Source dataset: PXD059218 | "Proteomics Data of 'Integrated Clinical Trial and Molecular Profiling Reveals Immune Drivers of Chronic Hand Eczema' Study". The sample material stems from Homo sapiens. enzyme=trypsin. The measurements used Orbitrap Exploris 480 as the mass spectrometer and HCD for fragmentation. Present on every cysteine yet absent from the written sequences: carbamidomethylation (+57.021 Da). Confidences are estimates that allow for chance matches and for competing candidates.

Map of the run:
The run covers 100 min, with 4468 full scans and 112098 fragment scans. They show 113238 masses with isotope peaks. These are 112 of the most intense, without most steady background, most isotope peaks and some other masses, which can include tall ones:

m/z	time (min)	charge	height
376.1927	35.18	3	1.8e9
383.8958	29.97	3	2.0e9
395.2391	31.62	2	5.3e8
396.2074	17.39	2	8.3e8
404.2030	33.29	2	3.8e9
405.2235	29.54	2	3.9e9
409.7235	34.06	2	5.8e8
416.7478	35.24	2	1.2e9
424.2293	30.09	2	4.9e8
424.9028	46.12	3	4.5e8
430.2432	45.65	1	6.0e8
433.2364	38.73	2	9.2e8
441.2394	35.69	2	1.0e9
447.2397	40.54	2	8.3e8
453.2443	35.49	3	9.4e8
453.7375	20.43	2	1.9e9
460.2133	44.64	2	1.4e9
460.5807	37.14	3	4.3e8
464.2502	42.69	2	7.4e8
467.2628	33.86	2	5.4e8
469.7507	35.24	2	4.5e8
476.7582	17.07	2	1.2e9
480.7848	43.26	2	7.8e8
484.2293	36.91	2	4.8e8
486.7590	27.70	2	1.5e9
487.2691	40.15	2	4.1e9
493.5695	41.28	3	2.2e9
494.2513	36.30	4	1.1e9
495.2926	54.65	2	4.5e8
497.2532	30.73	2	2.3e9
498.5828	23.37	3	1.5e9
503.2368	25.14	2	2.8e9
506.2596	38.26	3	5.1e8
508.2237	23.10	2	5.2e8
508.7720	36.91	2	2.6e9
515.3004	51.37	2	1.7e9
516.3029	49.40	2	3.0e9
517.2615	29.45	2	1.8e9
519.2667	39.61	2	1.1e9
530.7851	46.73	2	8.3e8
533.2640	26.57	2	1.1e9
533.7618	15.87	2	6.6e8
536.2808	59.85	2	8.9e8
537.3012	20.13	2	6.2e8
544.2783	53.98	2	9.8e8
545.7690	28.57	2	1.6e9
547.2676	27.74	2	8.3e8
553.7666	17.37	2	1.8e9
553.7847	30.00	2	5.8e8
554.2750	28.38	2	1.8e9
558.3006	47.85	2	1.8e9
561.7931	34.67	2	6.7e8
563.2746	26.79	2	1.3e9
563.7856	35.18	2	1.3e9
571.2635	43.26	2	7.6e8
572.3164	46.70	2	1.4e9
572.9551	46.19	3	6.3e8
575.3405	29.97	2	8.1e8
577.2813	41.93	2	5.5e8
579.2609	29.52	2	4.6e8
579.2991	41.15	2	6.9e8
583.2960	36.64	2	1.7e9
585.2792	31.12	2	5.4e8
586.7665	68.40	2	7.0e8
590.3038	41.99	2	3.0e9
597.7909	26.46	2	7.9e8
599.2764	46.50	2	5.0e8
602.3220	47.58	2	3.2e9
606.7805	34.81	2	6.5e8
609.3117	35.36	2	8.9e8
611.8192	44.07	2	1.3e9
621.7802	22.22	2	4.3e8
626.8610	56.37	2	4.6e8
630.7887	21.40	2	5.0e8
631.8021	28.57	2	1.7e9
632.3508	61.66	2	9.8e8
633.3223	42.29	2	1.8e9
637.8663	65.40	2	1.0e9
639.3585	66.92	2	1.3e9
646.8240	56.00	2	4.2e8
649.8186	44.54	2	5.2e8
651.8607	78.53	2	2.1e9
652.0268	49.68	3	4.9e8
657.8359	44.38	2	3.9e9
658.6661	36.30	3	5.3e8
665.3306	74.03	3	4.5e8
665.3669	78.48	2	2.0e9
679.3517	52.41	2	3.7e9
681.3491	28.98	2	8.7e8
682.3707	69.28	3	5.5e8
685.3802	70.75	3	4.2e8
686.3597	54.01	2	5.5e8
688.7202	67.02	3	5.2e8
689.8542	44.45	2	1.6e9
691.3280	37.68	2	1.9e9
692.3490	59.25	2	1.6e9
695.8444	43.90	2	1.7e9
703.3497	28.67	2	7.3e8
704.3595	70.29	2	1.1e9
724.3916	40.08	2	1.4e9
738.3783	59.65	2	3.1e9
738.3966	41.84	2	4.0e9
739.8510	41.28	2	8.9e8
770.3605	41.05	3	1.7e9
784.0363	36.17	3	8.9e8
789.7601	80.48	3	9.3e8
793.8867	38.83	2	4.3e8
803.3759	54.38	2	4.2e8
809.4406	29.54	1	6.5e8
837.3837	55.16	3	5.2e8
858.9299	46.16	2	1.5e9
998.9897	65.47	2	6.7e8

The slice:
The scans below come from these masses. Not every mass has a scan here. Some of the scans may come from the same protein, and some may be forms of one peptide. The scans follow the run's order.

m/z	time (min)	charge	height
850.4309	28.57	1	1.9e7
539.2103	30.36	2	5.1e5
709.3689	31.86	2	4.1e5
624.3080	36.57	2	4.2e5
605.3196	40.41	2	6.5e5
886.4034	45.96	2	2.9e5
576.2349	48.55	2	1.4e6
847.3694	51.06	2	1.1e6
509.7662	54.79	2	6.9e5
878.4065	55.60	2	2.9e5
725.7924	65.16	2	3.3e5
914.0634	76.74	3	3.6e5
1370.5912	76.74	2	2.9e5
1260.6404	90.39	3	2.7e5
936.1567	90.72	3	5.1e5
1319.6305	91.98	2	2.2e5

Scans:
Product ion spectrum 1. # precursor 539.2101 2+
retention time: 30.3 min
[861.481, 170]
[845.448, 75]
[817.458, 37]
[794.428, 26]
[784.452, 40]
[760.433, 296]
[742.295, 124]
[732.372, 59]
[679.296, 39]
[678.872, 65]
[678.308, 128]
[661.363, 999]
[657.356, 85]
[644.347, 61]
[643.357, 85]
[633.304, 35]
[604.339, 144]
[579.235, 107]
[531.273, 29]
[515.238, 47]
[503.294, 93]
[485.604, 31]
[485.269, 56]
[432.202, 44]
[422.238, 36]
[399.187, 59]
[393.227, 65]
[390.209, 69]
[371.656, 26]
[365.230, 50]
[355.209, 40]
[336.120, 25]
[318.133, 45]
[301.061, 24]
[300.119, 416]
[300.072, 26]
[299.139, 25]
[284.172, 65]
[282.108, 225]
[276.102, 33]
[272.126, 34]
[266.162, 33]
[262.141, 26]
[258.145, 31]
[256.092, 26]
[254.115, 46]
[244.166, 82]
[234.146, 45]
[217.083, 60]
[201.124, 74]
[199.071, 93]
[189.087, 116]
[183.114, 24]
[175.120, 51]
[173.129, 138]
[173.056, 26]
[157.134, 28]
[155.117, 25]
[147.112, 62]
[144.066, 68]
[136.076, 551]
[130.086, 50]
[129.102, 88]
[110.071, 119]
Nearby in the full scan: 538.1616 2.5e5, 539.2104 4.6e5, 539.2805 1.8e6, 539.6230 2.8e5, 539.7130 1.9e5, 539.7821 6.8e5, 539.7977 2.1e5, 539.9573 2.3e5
Fragment assignments:
y2 +PC 276.10
y3 +R 432.20
y4 +M(ox) 579.24
y5 +Y 742.30
y5++ 371.66
b2 +DG 173.06
b3 +Y 336.12
y4-CH4SO 515.24
y5-CH4SO 678.31
immonium Y 136.08
Candidate: DGYYM(ox)RPC, probability 0.70; else anything else, probability 0.30
From: 4-trimethylaminobutyraldehyde dehydrogenase (ALDH9A1, P49189), if the peptide is right

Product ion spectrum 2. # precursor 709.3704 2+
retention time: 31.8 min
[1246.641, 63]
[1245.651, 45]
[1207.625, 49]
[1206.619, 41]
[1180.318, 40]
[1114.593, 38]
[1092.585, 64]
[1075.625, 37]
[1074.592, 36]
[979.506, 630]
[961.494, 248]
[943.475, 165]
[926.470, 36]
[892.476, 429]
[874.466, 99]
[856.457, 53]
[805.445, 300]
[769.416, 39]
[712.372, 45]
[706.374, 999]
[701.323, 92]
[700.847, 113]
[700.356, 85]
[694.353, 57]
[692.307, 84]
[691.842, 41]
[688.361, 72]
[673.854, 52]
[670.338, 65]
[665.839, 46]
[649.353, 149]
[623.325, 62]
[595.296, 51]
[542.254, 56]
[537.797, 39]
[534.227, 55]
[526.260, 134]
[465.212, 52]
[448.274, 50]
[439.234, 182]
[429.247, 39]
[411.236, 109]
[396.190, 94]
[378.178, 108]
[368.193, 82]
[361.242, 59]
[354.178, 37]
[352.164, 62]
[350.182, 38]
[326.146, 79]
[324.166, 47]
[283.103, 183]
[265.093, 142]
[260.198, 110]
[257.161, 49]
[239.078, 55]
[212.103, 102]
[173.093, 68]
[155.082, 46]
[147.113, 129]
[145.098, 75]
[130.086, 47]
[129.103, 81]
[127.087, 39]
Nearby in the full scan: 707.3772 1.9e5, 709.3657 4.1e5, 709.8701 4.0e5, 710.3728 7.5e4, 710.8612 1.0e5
Fragment assignments: none
Candidate: not identified

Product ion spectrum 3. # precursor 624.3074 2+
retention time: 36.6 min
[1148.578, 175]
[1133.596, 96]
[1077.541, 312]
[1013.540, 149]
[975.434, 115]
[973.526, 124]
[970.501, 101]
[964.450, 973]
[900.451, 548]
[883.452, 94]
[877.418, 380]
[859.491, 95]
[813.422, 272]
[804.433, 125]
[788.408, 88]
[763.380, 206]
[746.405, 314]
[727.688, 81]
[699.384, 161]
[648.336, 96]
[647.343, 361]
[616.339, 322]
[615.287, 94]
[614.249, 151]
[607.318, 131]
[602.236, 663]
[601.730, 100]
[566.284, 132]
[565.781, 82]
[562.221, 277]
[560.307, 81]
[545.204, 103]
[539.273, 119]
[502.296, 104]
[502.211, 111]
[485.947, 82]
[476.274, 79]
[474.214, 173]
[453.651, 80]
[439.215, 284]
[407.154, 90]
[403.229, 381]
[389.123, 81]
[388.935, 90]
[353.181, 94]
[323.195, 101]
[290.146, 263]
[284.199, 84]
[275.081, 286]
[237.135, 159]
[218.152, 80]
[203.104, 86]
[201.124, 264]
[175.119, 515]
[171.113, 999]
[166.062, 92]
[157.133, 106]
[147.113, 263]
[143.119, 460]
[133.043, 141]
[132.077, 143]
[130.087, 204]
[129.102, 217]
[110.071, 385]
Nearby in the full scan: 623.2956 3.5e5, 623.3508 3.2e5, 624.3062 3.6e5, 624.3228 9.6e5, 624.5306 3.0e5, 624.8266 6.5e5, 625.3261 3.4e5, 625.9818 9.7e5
Fragment assignments:
y1 +K 147.11
y4 +LSE 476.27
y6 +GN 647.34
y7 +V 746.41
y8 +L 859.49
y9 +N 973.53
b2 +NC 275.08
b3 +N 389.12
b4 +L 502.21
y1-H2O 129.10
y1-NH3 130.09
a4 474.21
immonium C(cam) 133.04
Candidate: NCNLVGNLSEK, probability 0.90
From: Short-chain dehydrogenase/reductase family 9C member 7 (SDR9C7, Q8NEX9)

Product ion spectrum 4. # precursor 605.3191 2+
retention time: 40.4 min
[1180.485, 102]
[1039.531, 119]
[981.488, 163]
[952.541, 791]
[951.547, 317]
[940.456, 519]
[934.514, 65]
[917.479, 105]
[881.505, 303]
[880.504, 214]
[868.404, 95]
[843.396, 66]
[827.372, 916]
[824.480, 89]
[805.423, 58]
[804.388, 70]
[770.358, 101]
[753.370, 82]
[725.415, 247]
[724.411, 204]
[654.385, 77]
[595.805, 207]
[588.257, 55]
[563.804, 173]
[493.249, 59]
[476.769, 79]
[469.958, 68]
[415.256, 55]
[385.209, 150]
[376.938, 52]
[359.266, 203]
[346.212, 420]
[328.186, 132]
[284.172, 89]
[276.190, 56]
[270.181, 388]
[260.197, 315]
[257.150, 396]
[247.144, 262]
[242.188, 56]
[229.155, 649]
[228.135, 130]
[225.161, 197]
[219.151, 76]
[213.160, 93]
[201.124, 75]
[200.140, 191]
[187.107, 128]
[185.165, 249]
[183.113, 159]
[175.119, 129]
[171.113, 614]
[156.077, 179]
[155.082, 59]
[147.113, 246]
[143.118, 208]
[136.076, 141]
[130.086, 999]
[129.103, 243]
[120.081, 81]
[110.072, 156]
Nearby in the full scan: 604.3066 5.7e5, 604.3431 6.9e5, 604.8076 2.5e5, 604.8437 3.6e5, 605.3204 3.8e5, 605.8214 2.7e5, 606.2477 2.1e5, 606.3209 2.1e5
Fragment assignments:
y1 +K 147.11
y4 +CVS 493.25
y7 +GGY 770.36
y8 +G 827.37
y9 +I 940.46
y10 +V 1039.53
b2 +VA 171.11
b3 +V 270.18
y1-H2O 129.10
y1-NH3 130.09
a2 143.12
a3 242.19
int(IGG) 228.14
immonium Y 136.08
Candidate: VAVIGGGYCVSK, probability 0.99
From: Short-chain dehydrogenase/reductase family 9C member 7 (SDR9C7, Q8NEX9)

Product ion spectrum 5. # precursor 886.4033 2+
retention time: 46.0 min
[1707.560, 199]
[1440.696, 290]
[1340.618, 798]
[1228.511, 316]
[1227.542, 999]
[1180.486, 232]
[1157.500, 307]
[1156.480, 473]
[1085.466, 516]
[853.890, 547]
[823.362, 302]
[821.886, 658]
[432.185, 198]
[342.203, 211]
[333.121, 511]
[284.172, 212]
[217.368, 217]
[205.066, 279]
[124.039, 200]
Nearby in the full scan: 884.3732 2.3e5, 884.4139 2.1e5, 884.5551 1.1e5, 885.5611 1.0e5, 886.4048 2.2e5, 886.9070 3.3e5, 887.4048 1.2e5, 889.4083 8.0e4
Fragment assignments:
y9 1085.47
y10 +A 1156.48
y11 +A 1227.54
y12 +L 1340.62
b2 +GM(ox) 205.07
b3 +Q 333.12
b4 +V 432.19
Candidate: GM(ox)QVLAACFTEEGSQK, probability 0.90
From: Short-chain dehydrogenase/reductase family 9C member 7 (SDR9C7, Q8NEX9)

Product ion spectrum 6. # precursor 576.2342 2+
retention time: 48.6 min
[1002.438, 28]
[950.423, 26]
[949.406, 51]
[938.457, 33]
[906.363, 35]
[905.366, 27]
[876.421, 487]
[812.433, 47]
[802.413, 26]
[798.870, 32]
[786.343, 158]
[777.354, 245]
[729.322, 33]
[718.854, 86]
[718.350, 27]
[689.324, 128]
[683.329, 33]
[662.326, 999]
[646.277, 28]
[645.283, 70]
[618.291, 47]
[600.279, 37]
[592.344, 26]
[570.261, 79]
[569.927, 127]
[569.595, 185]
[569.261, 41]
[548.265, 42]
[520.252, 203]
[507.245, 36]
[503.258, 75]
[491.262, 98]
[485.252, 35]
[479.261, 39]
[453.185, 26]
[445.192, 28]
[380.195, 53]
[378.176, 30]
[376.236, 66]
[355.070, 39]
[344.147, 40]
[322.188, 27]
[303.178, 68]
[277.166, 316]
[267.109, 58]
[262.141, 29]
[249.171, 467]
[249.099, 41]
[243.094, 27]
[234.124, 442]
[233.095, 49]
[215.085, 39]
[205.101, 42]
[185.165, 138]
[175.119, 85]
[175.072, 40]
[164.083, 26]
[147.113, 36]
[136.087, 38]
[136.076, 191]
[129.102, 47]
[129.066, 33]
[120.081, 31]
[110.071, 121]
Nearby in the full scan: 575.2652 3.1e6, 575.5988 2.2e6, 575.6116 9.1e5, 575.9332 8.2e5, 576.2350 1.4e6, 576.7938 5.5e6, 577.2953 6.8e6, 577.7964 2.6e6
Fragment assignments:
y1 +R 175.12
y2 +F 322.19
y3 +Y 485.25
y4 +D 600.28
y5 +E 729.32
y6 +G 786.34
y7 +Y 949.41
a2 175.07
immonium F 120.08
immonium Y 136.08
Candidate: DSYGEDYFR, probability 0.90
From: Short-chain dehydrogenase/reductase family 9C member 7 (SDR9C7, Q8NEX9)

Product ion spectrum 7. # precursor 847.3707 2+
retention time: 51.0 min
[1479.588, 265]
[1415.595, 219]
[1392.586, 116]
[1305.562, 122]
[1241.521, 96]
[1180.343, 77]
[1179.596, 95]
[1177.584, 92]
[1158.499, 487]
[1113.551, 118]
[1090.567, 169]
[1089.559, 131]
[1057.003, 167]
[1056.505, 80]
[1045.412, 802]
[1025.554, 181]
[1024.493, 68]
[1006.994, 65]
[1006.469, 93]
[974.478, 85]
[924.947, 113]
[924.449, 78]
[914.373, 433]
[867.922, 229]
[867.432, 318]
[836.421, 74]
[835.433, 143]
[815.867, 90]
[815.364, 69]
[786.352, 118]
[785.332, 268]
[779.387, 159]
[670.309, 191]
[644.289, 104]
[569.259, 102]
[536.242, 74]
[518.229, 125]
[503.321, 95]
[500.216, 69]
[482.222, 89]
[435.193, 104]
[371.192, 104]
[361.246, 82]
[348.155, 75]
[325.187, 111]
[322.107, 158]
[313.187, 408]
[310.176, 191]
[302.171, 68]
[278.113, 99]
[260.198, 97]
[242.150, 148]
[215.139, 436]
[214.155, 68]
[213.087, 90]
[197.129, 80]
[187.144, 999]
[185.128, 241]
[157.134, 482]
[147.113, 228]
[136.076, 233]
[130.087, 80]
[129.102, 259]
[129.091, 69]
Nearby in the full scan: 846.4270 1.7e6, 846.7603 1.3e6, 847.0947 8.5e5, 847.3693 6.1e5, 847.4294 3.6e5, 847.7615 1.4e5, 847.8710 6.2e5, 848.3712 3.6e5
Fragment assignments:
y1 +K 147.11
y2 +Y 310.18
y4 +GD 482.22
y5 +S 569.26
y6 +T 670.31
y7 +D 785.33
y8 +E 914.37
y9 +M 1045.41
y10 +I 1158.50
y13 +SSM(ox) 1479.59
b2 +TL 215.14
b3 +S 302.17
b5 +SM(ox) 536.24
y1-H2O 129.10
y1-NH3 130.09
y13-CH4SO 1415.60
b2-H2O 197.13
b4-H2O 371.19
b5-H2O 518.23
a2 187.14
p-CH4SO++ 815.36
int(SSM(ox)) 322.11
int(LSSM(ox)) 435.19
immonium Y 136.08
p-CH4SO++ 13C 815.87
Candidate: TLSSM(ox)IMEDTSGDYK, probability 0.99
From: Annexin A8-like protein 1 (ANXA8L1, Q5VT79) (or a close relative)
Probably mixed in: AIQLTYNPDESSKPNM(ox)IDAATLK, charge 3, m/z 846.09; its peaks: b2 185.13, y2 260.20, b3 313.19, y3 361.25, y5 503.32, y10 1089.56

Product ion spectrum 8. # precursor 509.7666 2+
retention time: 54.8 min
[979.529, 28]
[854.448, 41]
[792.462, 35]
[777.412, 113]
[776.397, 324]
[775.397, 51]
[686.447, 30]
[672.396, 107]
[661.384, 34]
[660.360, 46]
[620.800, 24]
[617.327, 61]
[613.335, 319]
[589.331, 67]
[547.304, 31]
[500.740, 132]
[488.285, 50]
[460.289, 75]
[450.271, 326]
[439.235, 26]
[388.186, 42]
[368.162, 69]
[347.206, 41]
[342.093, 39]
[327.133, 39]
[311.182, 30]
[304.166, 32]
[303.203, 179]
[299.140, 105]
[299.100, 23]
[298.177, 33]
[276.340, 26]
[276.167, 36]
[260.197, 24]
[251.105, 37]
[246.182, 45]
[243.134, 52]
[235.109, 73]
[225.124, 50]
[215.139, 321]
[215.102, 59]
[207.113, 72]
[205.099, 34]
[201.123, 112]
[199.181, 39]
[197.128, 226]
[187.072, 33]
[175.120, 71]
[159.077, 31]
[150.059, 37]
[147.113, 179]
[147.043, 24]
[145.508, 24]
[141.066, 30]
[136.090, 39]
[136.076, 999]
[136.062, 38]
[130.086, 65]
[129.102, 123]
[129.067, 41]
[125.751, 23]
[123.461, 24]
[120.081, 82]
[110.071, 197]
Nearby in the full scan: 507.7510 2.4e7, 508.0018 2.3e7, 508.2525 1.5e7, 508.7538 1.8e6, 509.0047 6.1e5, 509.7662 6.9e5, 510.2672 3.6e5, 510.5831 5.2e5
Fragment assignments:
y1 +K 147.11
y2 +V 246.18
y3 +G 303.20
y4 +F 450.27
y5 +Y 613.34
y6 +Y 776.40
b2 +EL 243.13
y1-H2O 129.10
y1-NH3 130.09
b2-H2O 225.12
b3-H2O 388.19
a2 215.14
int(FG) 205.10
int(YY-CO) 299.14
int(FGV) 304.17
int(YY) 327.13
int(YFG) 368.16
immonium F 120.08
immonium Y 136.08
Candidate: ELYYFGVK, probability 0.99
From: Short-chain dehydrogenase/reductase family 9C member 7 (SDR9C7, Q8NEX9)

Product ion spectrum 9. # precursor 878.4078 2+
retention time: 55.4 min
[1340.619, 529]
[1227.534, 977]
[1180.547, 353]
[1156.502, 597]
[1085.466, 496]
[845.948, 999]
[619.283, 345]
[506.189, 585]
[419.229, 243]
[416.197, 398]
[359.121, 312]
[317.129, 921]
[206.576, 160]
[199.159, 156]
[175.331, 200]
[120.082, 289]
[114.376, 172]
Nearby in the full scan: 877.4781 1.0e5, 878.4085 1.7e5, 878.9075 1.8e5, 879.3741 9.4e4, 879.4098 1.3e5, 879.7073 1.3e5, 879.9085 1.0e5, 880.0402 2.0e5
Compared with scan 5, the neutral mass is about 15.99 Da lighter. Recurring here: that scan's y9, y10, y11 and y12. Moved by the same mass: that scan's b3 to 317.13, b4 to 416.20.
Fragment assignments:
y4 419.23
y9 1085.47
y10 +A 1156.50
y11 +A 1227.53
y12 +L 1340.62
b3 +GMQ 317.13
b4 +V 416.20
immonium F 120.08
Candidate: GMQVLAACFTEEGSQK, probability 0.90
From: Short-chain dehydrogenase/reductase family 9C member 7 (SDR9C7, Q8NEX9)

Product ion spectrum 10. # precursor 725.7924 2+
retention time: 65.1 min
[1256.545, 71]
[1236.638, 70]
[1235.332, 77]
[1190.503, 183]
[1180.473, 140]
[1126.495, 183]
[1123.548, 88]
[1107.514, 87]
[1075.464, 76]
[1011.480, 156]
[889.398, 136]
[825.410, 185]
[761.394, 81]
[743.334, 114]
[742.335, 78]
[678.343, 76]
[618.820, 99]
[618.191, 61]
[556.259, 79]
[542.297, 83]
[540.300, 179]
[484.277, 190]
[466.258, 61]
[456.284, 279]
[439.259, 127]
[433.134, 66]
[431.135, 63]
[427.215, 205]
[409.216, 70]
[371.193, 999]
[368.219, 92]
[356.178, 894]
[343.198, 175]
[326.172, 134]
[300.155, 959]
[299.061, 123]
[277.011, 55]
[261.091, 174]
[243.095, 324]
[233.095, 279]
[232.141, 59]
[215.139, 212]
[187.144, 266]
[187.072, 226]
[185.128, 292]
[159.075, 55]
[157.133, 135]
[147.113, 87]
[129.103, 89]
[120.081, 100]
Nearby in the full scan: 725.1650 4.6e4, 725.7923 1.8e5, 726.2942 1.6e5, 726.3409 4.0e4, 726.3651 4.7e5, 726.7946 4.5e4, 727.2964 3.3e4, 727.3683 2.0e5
Fragment assignments:
y3 +SFR 409.22
y4 +M(ox) 556.26
y5 +W 742.34
y6 +F 889.40
y8 +GE 1075.46
y9 +D 1190.50
b2 +ME 261.09
b4 +DG 433.13
y9-CH4SO 1126.50
a2 233.10
immonium F 120.08
Candidate: MEDGEFWM(ox)SFR, probability 0.90
From: Calpain-1 catalytic subunit (CAPN1, P07384)

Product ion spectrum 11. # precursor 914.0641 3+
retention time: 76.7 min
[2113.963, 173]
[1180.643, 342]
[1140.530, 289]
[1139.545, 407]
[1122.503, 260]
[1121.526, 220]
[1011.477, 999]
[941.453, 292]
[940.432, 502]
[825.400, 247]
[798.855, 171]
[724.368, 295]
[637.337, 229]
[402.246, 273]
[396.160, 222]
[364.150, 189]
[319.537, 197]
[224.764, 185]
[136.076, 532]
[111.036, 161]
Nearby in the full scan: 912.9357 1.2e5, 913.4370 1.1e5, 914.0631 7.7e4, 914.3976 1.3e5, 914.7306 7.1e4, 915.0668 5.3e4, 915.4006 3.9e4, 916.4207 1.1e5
Fragment assignments:
y5 637.34
y6 +S 724.37
y7 +T 825.40
y8 +D 940.43
y9 +A 1011.48
y10 +Q 1139.55
b3 +AYE 364.15
y10-H2O 1121.53
y10-NH3 1122.50
immonium Y 136.08
Candidate: AYEEDYGSSLEEDIQADTSGYLER, probability 0.90
From: Annexin A8-like protein 1 (ANXA8L1, Q5VT79) (or a close relative)

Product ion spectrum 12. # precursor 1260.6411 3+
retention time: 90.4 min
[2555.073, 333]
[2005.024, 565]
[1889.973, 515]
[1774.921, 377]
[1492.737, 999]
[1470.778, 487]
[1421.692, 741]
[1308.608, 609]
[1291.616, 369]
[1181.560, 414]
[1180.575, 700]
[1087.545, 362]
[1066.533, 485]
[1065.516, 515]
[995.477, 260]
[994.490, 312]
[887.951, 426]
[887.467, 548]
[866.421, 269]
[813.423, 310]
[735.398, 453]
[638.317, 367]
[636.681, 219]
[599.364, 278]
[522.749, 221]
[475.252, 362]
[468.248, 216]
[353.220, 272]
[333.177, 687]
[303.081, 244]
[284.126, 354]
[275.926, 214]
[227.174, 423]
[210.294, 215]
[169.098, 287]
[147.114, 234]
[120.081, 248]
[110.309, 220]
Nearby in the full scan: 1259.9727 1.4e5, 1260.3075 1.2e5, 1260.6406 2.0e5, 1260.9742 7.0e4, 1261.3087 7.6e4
Fragment assignments:
y1 +K 147.11
y3 +GE 333.18
y5 +AA 475.25
y6 +Y 638.32
y8 +DL 866.42
y9 +Q 994.49
y10 +A 1065.52
y12 +QD 1308.61
y13 +L 1421.69
y14 +A 1492.74
y17++ +PAL 887.47
b2 +IL 227.17
b5 +VCL 599.36
b13++ 735.40
b17 1889.97
b18 +D 2005.02
b15-H2O++ 813.42
int(PA) 169.10
int(DPA) 284.13
int(PALA) 353.22
immonium F 120.08
Candidate: ILVCLLQGSRDDVSSFVDPALALQDAQDLYAAGEK with an M+2 precursor, probability 0.90
From: Annexin A8-like protein 1 (ANXA8L1, Q5VT79)

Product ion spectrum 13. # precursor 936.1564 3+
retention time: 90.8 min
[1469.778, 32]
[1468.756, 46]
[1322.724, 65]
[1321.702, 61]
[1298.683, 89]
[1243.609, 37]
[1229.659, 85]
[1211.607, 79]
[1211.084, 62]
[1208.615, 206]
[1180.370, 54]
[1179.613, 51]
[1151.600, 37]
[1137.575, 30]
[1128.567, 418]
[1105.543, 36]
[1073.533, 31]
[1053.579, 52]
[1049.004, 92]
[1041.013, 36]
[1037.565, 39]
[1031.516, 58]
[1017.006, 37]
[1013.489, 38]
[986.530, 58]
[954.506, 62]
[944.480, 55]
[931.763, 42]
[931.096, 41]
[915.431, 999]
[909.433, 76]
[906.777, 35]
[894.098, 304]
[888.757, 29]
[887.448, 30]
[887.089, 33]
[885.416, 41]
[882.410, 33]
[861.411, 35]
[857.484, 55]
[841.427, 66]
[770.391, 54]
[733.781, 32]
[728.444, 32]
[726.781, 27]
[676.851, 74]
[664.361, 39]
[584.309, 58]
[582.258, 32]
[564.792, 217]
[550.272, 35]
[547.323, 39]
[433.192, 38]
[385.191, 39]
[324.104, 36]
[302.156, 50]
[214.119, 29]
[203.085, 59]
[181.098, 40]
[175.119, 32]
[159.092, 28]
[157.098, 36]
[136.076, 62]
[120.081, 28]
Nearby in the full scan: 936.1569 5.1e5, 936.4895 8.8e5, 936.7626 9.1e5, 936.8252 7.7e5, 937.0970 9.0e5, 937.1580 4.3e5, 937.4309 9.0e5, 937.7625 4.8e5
Fragment assignments:
y4 547.32
y7 +PNE 887.45
y8 +G 944.48
y9 +S 1031.52
y10 +P 1128.57
y10++ 564.79
y12 +GL 1298.68
b2 +VG 157.10
b6 584.31
b7 +W 770.39
b8 +A 841.43
b9 +L 954.51
b10 +V 1053.58
y9-H2O 1013.49
int(GVG) 214.12
int(PSGPNE) 582.26
immonium W 159.09
Candidate: VGEQGLWALVNNAGVGLPSGPNEWLTK, probability 0.90
From: Short-chain dehydrogenase/reductase family 9C member 7 (SDR9C7, Q8NEX9)

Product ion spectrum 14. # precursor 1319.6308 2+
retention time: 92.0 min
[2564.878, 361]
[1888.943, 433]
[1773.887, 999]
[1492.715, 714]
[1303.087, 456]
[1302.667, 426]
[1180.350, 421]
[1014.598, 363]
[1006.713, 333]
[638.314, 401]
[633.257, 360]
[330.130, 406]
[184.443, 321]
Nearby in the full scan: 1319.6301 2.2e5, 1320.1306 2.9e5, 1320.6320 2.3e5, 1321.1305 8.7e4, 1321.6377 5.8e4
Fragment assignments:
y6 638.31
y14 1492.72
y17 +PAL 1773.89
y18 +D 1888.94
b3 +DDV 330.13
b6-H2O 633.26
Candidate: DDVSSFVDPALALQDAQDLYAAGEK, probability 0.60; else anything else, probability 0.40
From: Annexin A8-like protein 1 (ANXA8L1, Q5VT79), if the peptide is right

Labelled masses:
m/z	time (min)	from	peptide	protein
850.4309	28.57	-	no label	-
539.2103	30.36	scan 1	DGYYM(ox)RPC (uncertain)	ALDH9A1, if the peptide is right
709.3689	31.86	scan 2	no label	-
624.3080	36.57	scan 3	NCNLVGNLSEK	SDR9C7
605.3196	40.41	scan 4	VAVIGGGYCVSK	SDR9C7
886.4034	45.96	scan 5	GM(ox)QVLAACFTEEGSQK	SDR9C7
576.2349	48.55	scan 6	DSYGEDYFR	SDR9C7
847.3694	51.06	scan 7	TLSSM(ox)IMEDTSGDYK	ANXA8L1 (or a close relative)
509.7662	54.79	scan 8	ELYYFGVK	SDR9C7
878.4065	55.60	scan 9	GMQVLAACFTEEGSQK	SDR9C7
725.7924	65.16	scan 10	MEDGEFWM(ox)SFR	CAPN1
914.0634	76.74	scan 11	AYEEDYGSSLEEDIQADTSGYLER	ANXA8L1 (or a close relative)
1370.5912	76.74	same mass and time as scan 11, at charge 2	AYEEDYGSSLEEDIQADTSGYLER	ANXA8L1 (or a close relative)
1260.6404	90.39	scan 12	ILVCLLQGSRDDVSSFVDPALALQDAQDLYAAGEK with an M+2 precursor	ANXA8L1
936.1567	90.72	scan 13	VGEQGLWALVNNAGVGLPSGPNEWLTK	SDR9C7
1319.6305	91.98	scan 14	DDVSSFVDPALALQDAQDLYAAGEK (uncertain)	ANXA8L1, if the peptide is right

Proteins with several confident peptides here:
- Scans 3, 4, 5, 6, 8, 9 and 13: 6 peptides of Short-chain dehydrogenase/reductase family 9C member 7 (SDR9C7, Q8NEX9). These scans cover residues 16-26, 49-64, 97-123, 165-176, 189-196 and 232-240 of its 313 residues.
- Scans 7, 11 and 12: 3 peptides of Annexin A8-like protein 1 (ANXA8L1, Q5VT79). These scans cover residues 134-192 and 302-316 of its 327 residues. 2 of the peptides could also come from a close relative. Scan 14 may belong here too.